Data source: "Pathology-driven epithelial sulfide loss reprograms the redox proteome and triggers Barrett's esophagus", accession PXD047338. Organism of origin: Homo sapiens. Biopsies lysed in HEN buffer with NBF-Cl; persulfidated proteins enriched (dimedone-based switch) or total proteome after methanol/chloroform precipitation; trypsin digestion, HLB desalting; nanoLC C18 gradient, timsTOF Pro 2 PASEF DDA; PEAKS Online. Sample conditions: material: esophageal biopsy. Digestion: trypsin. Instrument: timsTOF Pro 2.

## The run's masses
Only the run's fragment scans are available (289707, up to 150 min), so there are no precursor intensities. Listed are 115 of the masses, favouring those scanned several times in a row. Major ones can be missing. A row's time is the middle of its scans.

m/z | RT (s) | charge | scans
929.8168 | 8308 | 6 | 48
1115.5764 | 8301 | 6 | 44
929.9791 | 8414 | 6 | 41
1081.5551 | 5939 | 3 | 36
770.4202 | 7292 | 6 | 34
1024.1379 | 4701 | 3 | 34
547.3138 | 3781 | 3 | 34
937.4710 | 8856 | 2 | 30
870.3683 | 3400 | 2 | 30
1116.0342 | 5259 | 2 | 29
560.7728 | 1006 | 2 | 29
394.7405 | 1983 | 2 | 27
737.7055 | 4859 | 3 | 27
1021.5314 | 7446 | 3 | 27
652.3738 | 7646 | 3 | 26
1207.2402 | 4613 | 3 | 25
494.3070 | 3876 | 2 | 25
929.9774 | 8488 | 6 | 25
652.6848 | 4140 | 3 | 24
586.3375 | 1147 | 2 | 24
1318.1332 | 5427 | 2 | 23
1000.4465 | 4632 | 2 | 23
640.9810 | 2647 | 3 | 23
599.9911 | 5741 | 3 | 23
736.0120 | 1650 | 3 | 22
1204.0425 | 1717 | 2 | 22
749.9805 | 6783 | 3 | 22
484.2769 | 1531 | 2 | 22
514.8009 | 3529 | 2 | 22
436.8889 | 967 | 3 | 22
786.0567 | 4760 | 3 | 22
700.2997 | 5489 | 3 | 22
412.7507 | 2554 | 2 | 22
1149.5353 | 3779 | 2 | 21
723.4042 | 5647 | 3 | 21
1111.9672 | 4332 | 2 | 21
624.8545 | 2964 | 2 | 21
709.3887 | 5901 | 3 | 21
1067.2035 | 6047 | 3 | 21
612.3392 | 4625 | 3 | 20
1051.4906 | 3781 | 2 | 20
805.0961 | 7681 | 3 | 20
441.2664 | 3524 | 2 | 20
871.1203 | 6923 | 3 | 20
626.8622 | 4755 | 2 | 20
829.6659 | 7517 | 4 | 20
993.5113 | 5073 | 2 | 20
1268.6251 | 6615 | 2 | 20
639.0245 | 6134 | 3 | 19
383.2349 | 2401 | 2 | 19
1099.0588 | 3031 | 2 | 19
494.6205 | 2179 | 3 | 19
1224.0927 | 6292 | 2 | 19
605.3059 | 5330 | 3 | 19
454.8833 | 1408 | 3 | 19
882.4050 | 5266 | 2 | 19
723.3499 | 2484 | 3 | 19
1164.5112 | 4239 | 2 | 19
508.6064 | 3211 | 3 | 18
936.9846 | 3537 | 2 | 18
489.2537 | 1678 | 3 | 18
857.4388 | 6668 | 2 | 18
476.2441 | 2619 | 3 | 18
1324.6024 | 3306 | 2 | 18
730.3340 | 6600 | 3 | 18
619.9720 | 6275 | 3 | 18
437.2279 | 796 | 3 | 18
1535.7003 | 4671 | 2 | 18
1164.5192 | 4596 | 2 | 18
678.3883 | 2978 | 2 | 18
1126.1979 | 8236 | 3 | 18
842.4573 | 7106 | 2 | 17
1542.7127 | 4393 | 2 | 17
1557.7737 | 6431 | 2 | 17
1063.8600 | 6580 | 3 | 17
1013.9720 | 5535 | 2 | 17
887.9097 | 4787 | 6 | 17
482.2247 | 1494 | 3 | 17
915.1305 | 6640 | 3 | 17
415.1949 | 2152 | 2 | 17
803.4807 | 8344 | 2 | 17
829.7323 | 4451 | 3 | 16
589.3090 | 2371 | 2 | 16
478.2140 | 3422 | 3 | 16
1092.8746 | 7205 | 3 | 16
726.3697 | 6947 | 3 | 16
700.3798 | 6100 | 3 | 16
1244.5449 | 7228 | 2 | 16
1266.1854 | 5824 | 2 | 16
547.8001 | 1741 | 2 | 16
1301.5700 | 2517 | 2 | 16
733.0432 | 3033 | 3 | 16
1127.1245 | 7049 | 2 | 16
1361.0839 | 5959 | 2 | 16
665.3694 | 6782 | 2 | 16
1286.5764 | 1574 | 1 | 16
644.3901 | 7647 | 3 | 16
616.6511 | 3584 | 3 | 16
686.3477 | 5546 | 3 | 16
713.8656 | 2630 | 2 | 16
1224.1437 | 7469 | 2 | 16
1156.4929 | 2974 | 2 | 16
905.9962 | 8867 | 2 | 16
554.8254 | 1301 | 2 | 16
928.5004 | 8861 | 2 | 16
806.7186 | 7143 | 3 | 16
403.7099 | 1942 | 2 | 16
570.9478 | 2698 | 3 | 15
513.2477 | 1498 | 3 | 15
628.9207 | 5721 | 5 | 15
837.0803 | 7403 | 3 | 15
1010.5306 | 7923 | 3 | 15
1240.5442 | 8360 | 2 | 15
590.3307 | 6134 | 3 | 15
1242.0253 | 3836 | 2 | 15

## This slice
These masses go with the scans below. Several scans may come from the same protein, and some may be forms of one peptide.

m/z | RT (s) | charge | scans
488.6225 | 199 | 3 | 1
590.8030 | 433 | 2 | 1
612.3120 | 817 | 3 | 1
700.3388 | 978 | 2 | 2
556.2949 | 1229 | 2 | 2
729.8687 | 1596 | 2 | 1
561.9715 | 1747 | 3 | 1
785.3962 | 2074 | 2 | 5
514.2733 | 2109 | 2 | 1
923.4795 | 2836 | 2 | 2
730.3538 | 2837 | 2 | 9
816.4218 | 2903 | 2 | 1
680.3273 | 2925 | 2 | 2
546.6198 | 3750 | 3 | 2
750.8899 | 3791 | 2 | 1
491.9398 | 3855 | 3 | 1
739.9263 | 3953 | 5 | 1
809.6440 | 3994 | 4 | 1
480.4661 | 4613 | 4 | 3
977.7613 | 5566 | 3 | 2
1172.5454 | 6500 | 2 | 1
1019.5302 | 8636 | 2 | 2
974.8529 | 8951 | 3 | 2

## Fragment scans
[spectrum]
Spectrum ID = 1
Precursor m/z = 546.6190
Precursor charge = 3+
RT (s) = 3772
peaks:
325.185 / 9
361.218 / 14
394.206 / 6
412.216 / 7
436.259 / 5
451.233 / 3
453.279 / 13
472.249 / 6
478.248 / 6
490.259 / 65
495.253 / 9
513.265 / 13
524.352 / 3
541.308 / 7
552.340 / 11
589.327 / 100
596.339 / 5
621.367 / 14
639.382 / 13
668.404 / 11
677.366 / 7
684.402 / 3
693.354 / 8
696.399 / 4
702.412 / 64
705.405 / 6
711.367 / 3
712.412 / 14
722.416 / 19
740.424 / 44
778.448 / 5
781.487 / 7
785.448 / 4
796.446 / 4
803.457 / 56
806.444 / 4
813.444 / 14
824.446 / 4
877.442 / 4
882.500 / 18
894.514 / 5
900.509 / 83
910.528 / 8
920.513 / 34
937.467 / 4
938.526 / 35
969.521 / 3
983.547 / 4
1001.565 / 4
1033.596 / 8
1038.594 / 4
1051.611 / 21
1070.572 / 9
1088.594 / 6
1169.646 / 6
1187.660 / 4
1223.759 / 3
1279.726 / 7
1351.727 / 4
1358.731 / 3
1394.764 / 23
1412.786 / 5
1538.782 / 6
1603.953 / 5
Hits:
1. VDAGEGAQELALLHSK (confidence 0.90)
Fragment assignments: 668.404 = y6, 781.487 = y7, 910.528 = y8, 1038.594 = y9, 1538.782 = y15
Probably mixed in: KVPQVSTPTLVEVSR, charge 3, m/z 547.31; its peaks: 361.218 = y3, 453.279 = b4, 490.259 = y4, 589.327 = y5, 639.382 = b6, 702.412 = y6, 740.424 = b7, 803.457 = y7, 900.509 = y8, 938.526 = b9, 1051.611 = b10, 1088.594 = y10, 1187.660 = y11

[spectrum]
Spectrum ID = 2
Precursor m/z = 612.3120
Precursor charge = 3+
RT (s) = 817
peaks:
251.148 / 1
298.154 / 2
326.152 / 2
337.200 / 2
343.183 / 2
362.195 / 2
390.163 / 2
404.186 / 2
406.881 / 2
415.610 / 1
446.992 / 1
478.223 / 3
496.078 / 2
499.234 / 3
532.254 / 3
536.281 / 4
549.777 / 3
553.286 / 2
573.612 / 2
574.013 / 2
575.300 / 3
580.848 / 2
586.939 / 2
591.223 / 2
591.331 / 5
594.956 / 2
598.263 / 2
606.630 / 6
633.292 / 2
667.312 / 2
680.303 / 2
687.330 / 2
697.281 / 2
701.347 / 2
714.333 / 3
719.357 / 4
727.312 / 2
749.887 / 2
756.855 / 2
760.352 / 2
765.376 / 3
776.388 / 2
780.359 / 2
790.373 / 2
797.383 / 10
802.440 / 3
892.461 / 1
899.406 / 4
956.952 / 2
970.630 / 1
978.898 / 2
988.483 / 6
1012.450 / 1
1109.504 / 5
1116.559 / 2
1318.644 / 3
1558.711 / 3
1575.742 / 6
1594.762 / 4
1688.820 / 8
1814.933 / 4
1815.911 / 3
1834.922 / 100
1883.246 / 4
Hits:
1. IKQM[+15.9949]TTQGEELREQK (confidence 0.90)
Fragment assignments: 337.200 = y5^2+, 549.777 = y9-H2O^2+, 606.630 = precursor-NH3^3+, 765.376 = y13-CH4SO^2+, 797.383 = y13^2+, 802.440 = y6, 1116.559 = y9, 1318.644 = y11, 1575.742 = y13-H2O, 1688.820 = b14, 1834.922 = precursor

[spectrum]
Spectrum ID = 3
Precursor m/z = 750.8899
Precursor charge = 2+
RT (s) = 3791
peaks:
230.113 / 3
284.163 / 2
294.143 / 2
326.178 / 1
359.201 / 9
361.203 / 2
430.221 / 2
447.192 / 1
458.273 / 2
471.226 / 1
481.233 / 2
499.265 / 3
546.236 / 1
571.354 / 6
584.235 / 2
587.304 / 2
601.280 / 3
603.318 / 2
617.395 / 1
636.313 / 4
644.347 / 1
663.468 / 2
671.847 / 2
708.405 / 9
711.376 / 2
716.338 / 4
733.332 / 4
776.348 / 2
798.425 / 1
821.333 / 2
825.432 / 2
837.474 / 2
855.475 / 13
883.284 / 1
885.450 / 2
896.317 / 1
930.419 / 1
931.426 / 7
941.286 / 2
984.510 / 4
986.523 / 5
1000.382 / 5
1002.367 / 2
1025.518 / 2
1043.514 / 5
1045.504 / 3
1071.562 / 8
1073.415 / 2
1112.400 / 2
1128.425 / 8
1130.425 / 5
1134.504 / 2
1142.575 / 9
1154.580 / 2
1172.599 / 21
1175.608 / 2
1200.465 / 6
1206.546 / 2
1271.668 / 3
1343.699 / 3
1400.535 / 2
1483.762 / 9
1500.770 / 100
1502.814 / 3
Hits:
1. SAAVTSEFHLVPSR (confidence 0.99)
Fragment assignments: 230.113 = b3, 359.201 = y3, 430.221 = b5, 458.273 = y4, 571.354 = y5, 671.847 = y12^2+, 708.405 = y6, 837.474 = y7-H2O, 855.475 = y7, 930.419 = b9, 984.510 = y8, 1025.518 = b10-H2O, 1043.514 = b10, 1071.562 = y9, 1142.575 = b11, 1154.580 = y10-H2O, 1172.599 = y10, 1271.668 = y11, 1500.770 = precursor

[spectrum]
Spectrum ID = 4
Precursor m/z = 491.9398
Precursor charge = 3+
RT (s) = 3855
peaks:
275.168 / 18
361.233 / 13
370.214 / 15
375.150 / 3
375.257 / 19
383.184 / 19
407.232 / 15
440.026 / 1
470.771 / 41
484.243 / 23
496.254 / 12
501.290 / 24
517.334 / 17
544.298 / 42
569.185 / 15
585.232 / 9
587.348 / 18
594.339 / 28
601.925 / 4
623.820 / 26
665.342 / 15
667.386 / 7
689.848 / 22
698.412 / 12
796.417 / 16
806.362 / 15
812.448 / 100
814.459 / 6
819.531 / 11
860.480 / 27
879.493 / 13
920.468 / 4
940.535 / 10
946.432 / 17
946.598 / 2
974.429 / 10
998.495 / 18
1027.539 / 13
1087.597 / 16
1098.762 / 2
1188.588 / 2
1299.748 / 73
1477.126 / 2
Hits:
1. SSLVFKPTLPEQK (confidence 0.90)
Fragment assignments: 275.168 = y2, 470.771 = y8^2+, 544.298 = y9^2+, 812.448 = y7, 860.480 = b8, 940.535 = y8, 1087.597 = y9, 1299.748 = y11

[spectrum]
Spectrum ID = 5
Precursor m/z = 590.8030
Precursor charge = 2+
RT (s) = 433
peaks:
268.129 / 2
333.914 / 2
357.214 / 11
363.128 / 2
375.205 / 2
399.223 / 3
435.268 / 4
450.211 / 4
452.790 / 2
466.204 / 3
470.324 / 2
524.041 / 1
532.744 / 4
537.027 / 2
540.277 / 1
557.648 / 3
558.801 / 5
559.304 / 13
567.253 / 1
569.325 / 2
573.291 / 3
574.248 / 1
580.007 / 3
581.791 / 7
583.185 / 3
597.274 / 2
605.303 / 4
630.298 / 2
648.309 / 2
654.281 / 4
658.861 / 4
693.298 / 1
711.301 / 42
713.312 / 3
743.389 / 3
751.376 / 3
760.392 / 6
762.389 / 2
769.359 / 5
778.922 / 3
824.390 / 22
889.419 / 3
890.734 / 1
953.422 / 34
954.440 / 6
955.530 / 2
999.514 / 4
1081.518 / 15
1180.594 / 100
Hits:
1. VKEIGSTM[+15.9949]SGR (confidence 0.99)
Fragment assignments: 357.214 = b3, 466.204 = y4, 532.744 = y10-NH3^2+, 558.801 = precursor-CH4SO^2+, 567.253 = y5, 581.791 = precursor-H2O^2+, 654.281 = y6, 693.298 = y7-H2O, 711.301 = y7, 760.392 = y8-CH4SO, 824.390 = y8, 953.422 = y9, 1081.518 = y10, 1180.594 = precursor

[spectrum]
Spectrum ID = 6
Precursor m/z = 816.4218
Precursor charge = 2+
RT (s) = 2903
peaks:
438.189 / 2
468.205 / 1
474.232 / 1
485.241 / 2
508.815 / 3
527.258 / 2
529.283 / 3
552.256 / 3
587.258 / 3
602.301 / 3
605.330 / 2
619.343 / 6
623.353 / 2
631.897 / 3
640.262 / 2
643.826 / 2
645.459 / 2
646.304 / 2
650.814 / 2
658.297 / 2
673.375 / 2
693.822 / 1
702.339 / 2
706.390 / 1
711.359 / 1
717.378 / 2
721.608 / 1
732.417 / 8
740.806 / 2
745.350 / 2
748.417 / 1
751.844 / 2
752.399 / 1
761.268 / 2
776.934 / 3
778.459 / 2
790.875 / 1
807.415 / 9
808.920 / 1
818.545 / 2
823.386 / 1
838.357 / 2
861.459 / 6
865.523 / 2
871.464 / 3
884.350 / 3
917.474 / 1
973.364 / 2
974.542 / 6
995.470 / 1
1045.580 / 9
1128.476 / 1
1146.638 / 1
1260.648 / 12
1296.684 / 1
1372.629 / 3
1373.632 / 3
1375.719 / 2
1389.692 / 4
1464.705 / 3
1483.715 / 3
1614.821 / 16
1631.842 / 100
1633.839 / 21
Hits:
1. ELENTALELSQKEK (confidence 0.90)
Fragment assignments: 468.205 = b4-H2O, 587.258 = b5, 658.297 = b6, 732.417 = y6, 807.415 = precursor-H2O^2+, 861.459 = y7, 974.542 = y8, 1045.580 = y9, 1631.842 = precursor

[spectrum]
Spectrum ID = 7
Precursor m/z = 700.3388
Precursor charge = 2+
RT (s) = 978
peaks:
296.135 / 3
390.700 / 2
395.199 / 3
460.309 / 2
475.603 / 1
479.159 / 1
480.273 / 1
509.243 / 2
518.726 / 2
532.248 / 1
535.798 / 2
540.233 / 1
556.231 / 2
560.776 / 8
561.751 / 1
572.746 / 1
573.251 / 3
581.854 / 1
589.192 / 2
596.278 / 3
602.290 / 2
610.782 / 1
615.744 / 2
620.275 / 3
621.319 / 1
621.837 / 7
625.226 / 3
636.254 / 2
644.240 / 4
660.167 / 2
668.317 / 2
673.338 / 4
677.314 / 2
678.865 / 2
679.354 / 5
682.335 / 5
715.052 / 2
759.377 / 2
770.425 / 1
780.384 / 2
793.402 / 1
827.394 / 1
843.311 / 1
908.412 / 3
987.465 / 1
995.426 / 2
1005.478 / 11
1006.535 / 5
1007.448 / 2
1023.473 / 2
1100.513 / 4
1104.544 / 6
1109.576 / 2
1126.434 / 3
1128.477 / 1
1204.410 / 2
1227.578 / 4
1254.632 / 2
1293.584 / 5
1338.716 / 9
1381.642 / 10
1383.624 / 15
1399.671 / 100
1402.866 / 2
Hits:
1. SAHVNSLAQDETK (confidence 0.90)
Fragment assignments: 296.135 = b3, 390.700 = b8^2+, 395.199 = b4, 509.243 = b5, 596.278 = b6, 602.290 = y5-H2O, 620.275 = y5, 621.319 = y11^2+, 780.384 = b8, 987.465 = y9-H2O, 1005.478 = y9, 1023.473 = b10, 1104.544 = y10, 1399.671 = precursor

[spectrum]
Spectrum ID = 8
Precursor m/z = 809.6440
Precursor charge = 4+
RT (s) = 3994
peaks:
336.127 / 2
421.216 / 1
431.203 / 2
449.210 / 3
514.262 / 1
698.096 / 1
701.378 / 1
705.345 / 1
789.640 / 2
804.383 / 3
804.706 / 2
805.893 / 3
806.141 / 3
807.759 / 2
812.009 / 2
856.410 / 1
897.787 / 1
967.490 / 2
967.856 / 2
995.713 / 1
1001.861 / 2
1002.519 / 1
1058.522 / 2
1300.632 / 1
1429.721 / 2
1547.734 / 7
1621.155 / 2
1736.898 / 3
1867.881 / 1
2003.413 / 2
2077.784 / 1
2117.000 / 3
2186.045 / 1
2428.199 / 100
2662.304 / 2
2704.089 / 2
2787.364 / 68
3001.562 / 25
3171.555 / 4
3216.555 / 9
Hits:
1. SM[+15.9949]TLPSYRPAPLVSGDLRENM[+15.9949]APANSEATK (confidence 0.60)
Fragment assignments: 336.127 = b3, 431.203 = b4-H2O, 449.210 = b4, 514.262 = int. DLRE, 967.490 = y27^3+, 1058.522 = y20^2+, 1547.734 = y14, 2787.364 = y26, 3001.562 = y28

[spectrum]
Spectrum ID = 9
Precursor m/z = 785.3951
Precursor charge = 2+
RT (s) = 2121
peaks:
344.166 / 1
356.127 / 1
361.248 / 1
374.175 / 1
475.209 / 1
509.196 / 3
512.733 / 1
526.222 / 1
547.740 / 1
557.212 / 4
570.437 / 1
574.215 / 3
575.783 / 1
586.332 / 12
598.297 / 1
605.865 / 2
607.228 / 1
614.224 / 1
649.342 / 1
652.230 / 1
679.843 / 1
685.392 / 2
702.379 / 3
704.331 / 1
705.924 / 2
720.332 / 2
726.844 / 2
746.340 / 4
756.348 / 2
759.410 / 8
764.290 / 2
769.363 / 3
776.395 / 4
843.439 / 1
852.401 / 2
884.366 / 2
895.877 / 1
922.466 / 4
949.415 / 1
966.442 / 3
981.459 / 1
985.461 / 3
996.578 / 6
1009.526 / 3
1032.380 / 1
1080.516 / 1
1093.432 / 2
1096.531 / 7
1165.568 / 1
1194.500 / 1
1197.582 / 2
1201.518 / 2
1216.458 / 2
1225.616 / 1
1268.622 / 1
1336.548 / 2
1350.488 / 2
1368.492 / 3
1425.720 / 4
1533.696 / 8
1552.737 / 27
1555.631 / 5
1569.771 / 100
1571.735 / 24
Hits:
1. GSEGENPLTVPGREK (confidence 0.90)
Fragment assignments: 574.215 = b6, 586.332 = y5, 685.392 = y6, 776.395 = precursor-H2O^2+, 966.442 = b10-H2O, 996.578 = y9, 1425.720 = y13, 1569.771 = precursor

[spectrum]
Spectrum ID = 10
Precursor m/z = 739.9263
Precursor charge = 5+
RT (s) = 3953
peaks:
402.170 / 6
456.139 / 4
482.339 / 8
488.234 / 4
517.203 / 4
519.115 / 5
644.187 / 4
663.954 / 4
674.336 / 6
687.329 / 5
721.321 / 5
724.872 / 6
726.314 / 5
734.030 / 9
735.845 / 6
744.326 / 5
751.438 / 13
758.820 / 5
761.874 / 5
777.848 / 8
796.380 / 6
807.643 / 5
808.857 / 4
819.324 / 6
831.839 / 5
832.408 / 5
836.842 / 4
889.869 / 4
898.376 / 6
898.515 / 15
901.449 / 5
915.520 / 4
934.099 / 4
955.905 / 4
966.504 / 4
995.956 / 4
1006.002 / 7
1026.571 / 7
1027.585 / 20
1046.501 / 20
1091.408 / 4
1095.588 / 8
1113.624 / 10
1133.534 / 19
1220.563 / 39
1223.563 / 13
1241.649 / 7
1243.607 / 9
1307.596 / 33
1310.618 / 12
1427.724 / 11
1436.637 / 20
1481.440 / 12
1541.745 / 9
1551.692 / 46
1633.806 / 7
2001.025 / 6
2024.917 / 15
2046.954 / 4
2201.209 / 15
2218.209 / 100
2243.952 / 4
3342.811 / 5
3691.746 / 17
Hits:
1. VLLRPGDFQSQWDEDDNEDESSSASDVM[+15.9949]SHKR (confidence 0.90)
Fragment assignments: 482.339 = b4, 488.234 = y8^2+, 517.203 = int. SQWD, 674.336 = y5, 751.438 = b7, 831.839 = y15-H2O^2+, 898.515 = b8, 1026.571 = b9, 1046.501 = y9, 1095.588 = b10-H2O, 1133.534 = y10, 1220.563 = y11, 1241.649 = b11, 1307.596 = y12, 1427.724 = b12, 1436.637 = y13

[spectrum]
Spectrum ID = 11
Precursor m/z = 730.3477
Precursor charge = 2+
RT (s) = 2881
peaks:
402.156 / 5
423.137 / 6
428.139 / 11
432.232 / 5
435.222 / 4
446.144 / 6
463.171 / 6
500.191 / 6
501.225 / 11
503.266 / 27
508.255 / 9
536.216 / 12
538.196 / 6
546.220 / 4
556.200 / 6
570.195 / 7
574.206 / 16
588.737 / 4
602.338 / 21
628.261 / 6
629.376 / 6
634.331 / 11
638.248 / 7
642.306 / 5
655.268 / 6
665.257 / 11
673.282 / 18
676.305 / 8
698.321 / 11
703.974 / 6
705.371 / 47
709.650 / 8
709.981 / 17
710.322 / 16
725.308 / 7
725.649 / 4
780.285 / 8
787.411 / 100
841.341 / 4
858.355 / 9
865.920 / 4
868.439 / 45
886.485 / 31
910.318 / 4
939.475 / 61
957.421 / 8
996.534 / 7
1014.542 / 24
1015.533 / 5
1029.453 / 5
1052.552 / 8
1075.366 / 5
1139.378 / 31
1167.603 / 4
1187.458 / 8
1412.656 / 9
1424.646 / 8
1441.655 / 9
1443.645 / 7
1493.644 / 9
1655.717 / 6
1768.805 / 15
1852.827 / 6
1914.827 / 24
Hits:
1. GDSGEQVGQVAWAR (confidence 0.90)
Fragment assignments: 402.156 = int. SGEQ, 428.139 = b5-H2O, 432.232 = y3, 446.144 = b5, 503.266 = y4, 556.200 = b6-H2O, 574.206 = b6, 602.338 = y5, 655.268 = b7-H2O, 673.282 = b7, 787.411 = y7, 858.355 = b9, 886.485 = y8, 957.421 = b10, 1014.542 = y9
Probably mixed in: M[+15.9949]QM[+15.9949]LEDEDDLAYAETEKK, charge 3, m/z 730.98; its peaks: 423.137 = b3, 536.216 = b4, 665.257 = b5, 705.371 = y6, 780.285 = b6, 868.439 = y7, 939.475 = y8, 1052.552 = y9, 1139.378 = b9, 1655.717 = y14, 1768.805 = y15

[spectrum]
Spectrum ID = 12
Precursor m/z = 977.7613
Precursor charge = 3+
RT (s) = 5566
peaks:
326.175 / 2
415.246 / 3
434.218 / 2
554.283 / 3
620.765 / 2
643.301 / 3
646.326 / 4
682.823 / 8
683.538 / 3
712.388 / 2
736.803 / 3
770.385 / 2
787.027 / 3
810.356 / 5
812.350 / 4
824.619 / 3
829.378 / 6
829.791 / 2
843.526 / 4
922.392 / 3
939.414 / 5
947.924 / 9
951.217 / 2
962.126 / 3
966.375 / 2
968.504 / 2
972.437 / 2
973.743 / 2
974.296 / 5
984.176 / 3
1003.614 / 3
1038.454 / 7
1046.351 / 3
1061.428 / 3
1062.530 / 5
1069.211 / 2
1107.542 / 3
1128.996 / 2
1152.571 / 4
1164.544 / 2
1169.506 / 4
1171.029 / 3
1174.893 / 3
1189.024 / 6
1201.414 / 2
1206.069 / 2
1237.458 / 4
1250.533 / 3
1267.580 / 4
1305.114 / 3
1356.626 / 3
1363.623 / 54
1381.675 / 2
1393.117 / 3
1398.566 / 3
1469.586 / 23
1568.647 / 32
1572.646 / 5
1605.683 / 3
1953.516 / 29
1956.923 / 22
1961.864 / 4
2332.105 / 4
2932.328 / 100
Hits:
1. APKPEDIDEEDDDVPDLVENFDEASK (confidence 0.90)
Fragment assignments: 434.218 = y4, 810.356 = y7, 922.392 = y8-NH3, 939.414 = y8, 1038.454 = y9, 1363.623 = y12, 1393.117 = b25^2+, 1469.586 = b13, 1568.647 = b14

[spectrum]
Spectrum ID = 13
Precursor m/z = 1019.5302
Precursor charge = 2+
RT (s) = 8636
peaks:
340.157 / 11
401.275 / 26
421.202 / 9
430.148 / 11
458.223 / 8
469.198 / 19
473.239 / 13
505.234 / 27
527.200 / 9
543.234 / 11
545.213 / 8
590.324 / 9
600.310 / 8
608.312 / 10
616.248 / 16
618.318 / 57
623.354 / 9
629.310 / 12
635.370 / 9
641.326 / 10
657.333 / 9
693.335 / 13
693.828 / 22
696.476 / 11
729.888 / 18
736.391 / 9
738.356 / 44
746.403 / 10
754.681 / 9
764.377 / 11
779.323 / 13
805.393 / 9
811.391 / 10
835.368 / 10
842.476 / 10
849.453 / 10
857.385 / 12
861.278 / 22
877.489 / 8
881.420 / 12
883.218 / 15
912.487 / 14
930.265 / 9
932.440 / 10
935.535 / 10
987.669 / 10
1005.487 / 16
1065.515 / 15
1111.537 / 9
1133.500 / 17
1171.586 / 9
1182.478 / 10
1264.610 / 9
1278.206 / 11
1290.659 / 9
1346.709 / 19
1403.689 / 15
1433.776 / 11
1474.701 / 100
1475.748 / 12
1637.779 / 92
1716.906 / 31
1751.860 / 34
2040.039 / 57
Hits:
1. FQSAAIGALQEASEAYLVGL (confidence 0.45)
Fragment assignments: 401.275 = y4, 505.234 = b5, 590.324 = a6, 600.310 = b6-H2O, 618.318 = b6, 635.370 = y6, 657.333 = b7-H2O, 746.403 = y7-H2O, 1403.689 = b14, 1474.701 = b15, 1637.779 = b16

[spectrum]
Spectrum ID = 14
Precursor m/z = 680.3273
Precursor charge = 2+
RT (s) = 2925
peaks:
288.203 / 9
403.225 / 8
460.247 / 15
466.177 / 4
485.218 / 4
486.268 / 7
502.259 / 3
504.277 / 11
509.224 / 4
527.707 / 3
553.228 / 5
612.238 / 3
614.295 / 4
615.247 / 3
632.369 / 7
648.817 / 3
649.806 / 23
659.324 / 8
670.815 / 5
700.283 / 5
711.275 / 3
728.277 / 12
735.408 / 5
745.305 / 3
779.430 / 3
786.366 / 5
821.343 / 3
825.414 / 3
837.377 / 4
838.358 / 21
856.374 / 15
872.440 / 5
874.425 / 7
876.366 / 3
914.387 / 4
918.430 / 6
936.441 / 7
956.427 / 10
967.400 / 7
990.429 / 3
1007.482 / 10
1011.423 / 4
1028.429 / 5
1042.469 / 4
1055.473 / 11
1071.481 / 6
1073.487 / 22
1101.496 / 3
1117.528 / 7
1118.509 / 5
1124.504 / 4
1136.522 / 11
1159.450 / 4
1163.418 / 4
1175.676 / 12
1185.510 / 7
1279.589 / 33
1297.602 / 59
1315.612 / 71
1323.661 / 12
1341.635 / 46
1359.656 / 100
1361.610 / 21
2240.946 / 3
Hits:
1. EIAQDFKTDLR, carrying an aluminium ion in place of three protons (+23.958 Da) at an undetermined site (confidence 0.40)
Fragment assignments: 288.203 = y2, 403.225 = y3, 486.268 = y4-H2O, 504.277 = y4, 632.369 = y5, 700.283 = a6, 728.277 = b6, 779.430 = y6, 838.358 = b7-H2O, 856.374 = b7, 918.430 = y7, 1117.528 = y9

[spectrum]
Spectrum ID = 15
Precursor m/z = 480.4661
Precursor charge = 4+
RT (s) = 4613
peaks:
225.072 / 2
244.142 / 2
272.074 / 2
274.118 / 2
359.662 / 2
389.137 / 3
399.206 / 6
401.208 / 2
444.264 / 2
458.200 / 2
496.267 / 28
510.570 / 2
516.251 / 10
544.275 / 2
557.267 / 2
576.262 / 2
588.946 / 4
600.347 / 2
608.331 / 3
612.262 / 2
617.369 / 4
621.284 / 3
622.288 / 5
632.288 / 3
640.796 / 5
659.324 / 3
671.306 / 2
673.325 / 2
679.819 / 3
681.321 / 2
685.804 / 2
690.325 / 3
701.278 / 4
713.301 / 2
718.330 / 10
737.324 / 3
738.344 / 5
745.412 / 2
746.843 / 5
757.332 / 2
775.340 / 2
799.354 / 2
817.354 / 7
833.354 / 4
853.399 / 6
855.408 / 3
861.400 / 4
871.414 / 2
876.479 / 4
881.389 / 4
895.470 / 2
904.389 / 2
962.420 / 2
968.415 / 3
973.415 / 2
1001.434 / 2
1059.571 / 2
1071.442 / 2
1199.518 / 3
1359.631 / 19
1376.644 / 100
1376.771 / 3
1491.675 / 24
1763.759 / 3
Hits: unassigned

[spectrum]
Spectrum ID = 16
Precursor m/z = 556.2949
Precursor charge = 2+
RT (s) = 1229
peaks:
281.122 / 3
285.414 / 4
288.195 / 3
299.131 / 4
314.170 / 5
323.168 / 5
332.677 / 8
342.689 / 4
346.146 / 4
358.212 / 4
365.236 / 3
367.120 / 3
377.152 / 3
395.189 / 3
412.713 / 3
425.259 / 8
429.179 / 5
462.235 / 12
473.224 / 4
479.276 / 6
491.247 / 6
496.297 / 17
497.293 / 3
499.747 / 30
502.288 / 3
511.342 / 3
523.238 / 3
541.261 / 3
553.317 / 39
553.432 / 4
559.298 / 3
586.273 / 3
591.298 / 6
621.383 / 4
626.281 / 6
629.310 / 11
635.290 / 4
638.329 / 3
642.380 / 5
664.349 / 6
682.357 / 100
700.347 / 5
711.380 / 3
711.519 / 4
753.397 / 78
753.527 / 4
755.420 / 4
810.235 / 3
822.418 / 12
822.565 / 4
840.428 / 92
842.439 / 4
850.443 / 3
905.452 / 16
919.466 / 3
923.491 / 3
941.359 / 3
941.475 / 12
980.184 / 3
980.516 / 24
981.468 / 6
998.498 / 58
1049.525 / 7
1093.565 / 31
Hits:
1. LGTSAEGAHLR (confidence 0.99)
Fragment assignments: 332.677 = y6-H2O^2+, 425.259 = y3, 462.235 = y9-H2O^2+, 496.297 = y4, 499.747 = y10^2+, 541.261 = b6-H2O, 553.317 = y5, 664.349 = y6-H2O, 682.357 = y6, 753.397 = y7, 822.418 = y8-H2O, 840.428 = y8, 919.466 = b10-H2O, 941.475 = y9, 981.468 = y10-NH3, 998.498 = y10

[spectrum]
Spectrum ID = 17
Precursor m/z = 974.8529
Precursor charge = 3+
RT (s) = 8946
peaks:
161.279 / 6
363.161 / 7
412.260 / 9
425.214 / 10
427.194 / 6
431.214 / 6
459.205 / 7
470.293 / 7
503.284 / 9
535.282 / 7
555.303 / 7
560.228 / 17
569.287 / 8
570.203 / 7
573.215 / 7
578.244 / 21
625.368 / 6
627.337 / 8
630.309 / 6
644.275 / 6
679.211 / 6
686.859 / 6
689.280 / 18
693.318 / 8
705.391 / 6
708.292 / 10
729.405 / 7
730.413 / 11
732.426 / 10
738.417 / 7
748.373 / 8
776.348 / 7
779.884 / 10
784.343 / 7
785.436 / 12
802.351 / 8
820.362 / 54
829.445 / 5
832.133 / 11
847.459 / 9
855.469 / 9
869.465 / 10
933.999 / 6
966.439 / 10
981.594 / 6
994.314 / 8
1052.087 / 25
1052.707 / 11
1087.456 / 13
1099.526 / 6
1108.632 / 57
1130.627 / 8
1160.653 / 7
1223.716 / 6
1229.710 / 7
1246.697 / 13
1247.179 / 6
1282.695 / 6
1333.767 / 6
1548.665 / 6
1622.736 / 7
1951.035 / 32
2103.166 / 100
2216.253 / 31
Hits:
1. EEATFELPSLLSSGPAAAATLQLTVLHR (confidence 0.60)
Fragment assignments: 560.228 = b5-H2O, 578.244 = b5, 625.368 = y5, 802.351 = b7-H2O, 820.362 = b7, 1052.087 = y21^2+, 1099.526 = b10-H2O, 1108.632 = y22^2+, 1246.697 = y24^2+, 2103.166 = y21, 2216.253 = y22

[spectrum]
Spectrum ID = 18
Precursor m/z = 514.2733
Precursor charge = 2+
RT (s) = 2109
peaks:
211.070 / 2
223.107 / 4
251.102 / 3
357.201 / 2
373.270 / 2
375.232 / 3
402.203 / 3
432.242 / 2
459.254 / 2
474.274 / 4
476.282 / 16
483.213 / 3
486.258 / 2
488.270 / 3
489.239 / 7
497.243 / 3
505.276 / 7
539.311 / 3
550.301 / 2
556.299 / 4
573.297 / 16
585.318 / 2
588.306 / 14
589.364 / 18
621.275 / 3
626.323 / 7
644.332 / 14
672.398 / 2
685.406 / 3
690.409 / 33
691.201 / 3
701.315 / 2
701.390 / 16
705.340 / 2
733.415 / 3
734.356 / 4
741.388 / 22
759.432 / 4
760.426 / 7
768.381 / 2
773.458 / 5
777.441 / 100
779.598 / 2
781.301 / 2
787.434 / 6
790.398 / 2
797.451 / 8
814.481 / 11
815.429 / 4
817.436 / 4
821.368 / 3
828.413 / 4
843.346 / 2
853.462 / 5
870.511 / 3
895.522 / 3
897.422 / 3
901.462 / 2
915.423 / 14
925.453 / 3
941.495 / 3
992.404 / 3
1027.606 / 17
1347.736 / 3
Hits:
1. SYSTLTTVR (confidence 0.99)
Fragment assignments: 223.107 = a2, 251.102 = b2, 375.232 = y3, 459.254 = y4-NH3, 476.282 = y4, 589.364 = y5, 672.398 = y6-H2O, 690.409 = y6, 759.432 = y7-H2O, 760.426 = y7-NH3, 777.441 = y7

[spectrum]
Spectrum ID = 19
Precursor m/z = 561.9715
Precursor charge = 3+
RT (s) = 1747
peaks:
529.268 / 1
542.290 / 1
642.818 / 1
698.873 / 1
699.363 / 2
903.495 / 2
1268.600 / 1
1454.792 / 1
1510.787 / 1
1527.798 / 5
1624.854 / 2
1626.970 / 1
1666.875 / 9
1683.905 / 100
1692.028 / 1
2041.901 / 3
Hits:
1. RPTSSPRPTSSELLR (confidence 0.60)
Fragment assignments: 529.268 = b5, 698.873 = b13^2+, 1510.787 = y14-NH3, 1527.798 = y14, 1683.905 = precursor

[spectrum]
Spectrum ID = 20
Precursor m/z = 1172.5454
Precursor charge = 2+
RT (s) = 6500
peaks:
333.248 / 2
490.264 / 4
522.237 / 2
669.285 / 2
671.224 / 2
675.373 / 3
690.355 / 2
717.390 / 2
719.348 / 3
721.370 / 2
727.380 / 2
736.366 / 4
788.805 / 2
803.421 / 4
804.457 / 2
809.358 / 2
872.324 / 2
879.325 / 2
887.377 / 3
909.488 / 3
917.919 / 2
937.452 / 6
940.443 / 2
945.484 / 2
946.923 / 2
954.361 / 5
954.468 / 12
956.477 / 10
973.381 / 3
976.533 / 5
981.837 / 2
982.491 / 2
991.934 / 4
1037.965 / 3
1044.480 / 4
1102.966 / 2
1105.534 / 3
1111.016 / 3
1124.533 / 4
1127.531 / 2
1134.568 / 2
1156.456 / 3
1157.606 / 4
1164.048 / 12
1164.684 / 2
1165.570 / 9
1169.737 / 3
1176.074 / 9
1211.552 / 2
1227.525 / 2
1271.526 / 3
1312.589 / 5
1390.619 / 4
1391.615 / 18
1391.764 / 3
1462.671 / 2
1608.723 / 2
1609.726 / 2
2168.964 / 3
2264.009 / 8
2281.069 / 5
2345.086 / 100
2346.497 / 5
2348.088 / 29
Hits:
1. FM[+15.9949]VQTIFAPPNTSDM[+15.9949]EAVWK (confidence 0.60)
Fragment assignments: 522.237 = b4, 736.366 = b6, 954.468 = b8, 1390.619 = y12, 1608.723 = y14, 1609.726 = y14 iso1

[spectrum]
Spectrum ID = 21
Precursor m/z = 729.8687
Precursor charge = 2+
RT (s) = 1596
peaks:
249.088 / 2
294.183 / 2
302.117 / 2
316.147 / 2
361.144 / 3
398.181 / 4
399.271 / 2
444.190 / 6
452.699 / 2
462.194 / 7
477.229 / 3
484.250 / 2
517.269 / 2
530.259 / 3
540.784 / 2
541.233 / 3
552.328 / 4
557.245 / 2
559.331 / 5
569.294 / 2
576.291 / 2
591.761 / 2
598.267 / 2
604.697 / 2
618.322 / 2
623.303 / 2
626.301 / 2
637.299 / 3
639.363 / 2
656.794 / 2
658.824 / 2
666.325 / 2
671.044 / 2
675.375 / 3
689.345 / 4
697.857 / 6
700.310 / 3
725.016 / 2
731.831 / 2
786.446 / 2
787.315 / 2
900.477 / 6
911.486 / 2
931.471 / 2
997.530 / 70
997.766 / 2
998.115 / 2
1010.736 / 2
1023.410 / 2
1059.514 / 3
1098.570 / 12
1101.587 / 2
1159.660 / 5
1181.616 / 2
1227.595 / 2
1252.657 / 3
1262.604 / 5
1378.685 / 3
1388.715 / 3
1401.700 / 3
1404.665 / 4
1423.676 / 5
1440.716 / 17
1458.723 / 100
Hits:
1. AAAM[+15.9949]TPPEEELKR (confidence 0.90)
Fragment assignments: 361.144 = b4, 399.271 = y3-NH3, 444.190 = b5-H2O, 462.194 = b5, 540.784 = y9-H2O^2+, 541.233 = b6-H2O, 598.267 = int. PEEEL, 623.303 = y10^2+, 658.824 = y11^2+, 697.857 = precursor-CH4SO^2+, 900.477 = y7, 997.530 = y8, 1098.570 = y9, 1227.595 = y10-H2O, 1458.723 = precursor

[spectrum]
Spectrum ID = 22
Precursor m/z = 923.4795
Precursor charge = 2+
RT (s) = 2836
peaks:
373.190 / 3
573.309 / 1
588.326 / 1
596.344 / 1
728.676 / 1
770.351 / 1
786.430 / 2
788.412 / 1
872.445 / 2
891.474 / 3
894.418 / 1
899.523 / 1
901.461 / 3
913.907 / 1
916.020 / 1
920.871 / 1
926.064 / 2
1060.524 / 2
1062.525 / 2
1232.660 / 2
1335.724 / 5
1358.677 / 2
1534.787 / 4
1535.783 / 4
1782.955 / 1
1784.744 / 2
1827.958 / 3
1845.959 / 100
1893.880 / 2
Hits:
1. TPLSQSM[+15.9949]SVLPTSKPEK (confidence 0.90)
Fragment assignments: 588.326 = y5, 786.430 = y7, 899.523 = y8, 1060.524 = b10, 1232.660 = y11, 1534.787 = y14, 1535.783 = y14 iso1, 1845.959 = precursor

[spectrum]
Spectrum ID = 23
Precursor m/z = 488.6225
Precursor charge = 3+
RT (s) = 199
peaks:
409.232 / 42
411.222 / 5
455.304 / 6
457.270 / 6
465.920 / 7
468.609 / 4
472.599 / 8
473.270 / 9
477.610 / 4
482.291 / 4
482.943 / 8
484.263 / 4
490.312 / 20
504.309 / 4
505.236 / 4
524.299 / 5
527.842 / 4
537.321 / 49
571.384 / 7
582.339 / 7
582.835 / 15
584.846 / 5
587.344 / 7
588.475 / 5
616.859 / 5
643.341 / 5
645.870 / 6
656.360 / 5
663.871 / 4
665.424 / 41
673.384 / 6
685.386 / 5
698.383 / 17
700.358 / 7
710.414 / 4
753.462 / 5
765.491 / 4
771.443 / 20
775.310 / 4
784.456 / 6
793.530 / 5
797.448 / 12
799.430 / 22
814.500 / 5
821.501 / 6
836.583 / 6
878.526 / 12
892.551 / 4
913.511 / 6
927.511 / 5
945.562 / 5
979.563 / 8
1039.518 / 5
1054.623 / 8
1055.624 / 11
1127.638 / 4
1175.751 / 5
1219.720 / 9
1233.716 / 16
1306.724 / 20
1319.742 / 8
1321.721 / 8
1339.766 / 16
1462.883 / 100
Hits:
1. K[+14.0157]SAPSTGGVKKPHR (confidence 0.85)
Fragment assignments: 409.232 = y3, 482.943 = precursor-NH3^3+, 537.321 = y4, 582.339 = y11^2+, 643.341 = b7, 665.424 = y5, 700.358 = b8, 799.430 = b9, 821.501 = y7, 878.526 = y8, 927.511 = b10, 979.563 = y9, 1055.624 = b11, 1321.721 = y13

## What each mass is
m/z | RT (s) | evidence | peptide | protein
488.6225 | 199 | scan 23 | K[+14.0157]SAPSTGGVKKPHR | H3-3A
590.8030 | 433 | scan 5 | VKEIGSTM[+15.9949]SGR | SAP18
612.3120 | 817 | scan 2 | IKQM[+15.9949]TTQGEELREQK | GOLGA4
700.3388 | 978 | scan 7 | SAHVNSLAQDETK | GOLGA4
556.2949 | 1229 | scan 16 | LGTSAEGAHLR | RAB3GAP1
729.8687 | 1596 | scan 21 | AAAM[+15.9949]TPPEEELKR | RAB3GAP1
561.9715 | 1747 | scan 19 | RPTSSPRPTSSELLR (uncertain) | FAM83B, if the peptide is right
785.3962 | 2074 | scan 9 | GSEGENPLTVPGREK | RAB11FIP1
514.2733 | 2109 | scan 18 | SYSTLTTVR | NECTIN4
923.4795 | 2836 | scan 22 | TPLSQSM[+15.9949]SVLPTSKPEK | RAB11FIP1
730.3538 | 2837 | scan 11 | GDSGEQVGQVAWAR | NECTIN4
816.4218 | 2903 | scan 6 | ELENTALELSQKEK | GOLGA4
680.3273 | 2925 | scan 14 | EIAQDFKTDLR with an aluminium ion in place of three protons (+23.958 Da) (unlocalised) (only a guess) | H3-3A (or a close relative), if the peptide is right
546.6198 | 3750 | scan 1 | VDAGEGAQELALLHSK | NECTIN4
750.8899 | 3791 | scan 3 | SAAVTSEFHLVPSR | NECTIN4
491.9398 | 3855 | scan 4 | SSLVFKPTLPEQK | FAM83B
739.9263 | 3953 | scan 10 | VLLRPGDFQSQWDEDDNEDESSSASDVM[+15.9949]SHKR | RAB11FIP1
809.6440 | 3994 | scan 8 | SM[+15.9949]TLPSYRPAPLVSGDLRENM[+15.9949]APANSEATK (uncertain) | RAB11FIP1, if the peptide is right
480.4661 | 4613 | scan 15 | no label | -
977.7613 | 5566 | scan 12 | APKPEDIDEEDDDVPDLVENFDEASK | BTF3L4
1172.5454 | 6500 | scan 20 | FM[+15.9949]VQTIFAPPNTSDM[+15.9949]EAVWK (uncertain) | VAPA, if the peptide is right
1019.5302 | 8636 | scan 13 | FQSAAIGALQEASEAYLVGL (only a guess) | H3-3A, if the peptide is right
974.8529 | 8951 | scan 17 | EEATFELPSLLSSGPAAAATLQLTVLHR (uncertain) | RAB11FIP1, if the peptide is right

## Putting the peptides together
- Scans 1, 3, 11 and 18: 4 peptides of Nectin-4 (NECTIN4, Q96NY8). These scans cover residues 56-85, 201-214 and 444-452 of its 510 residues.
- Scans 2, 6 and 7: 3 peptides of Golgin subfamily A member 4 (GOLGA4, Q13439). These scans cover residues 391-405, 984-997 and 1119-1131 of its 2230 residues.
- Scans 9, 10 and 22: 3 peptides of Rab11 family-interacting protein 1 (RAB11FIP1, Q6WKZ4). These scans cover residues 229-277 and 449-463 of its 1283 residues. Scans 8 and 17 may belong here too.
- Scans 16 and 21: 2 peptides of Rab3 GTPase-activating protein catalytic subunit (RAB3GAP1, Q15042). These scans cover residues 661-671 and 904-916 of its 981 residues.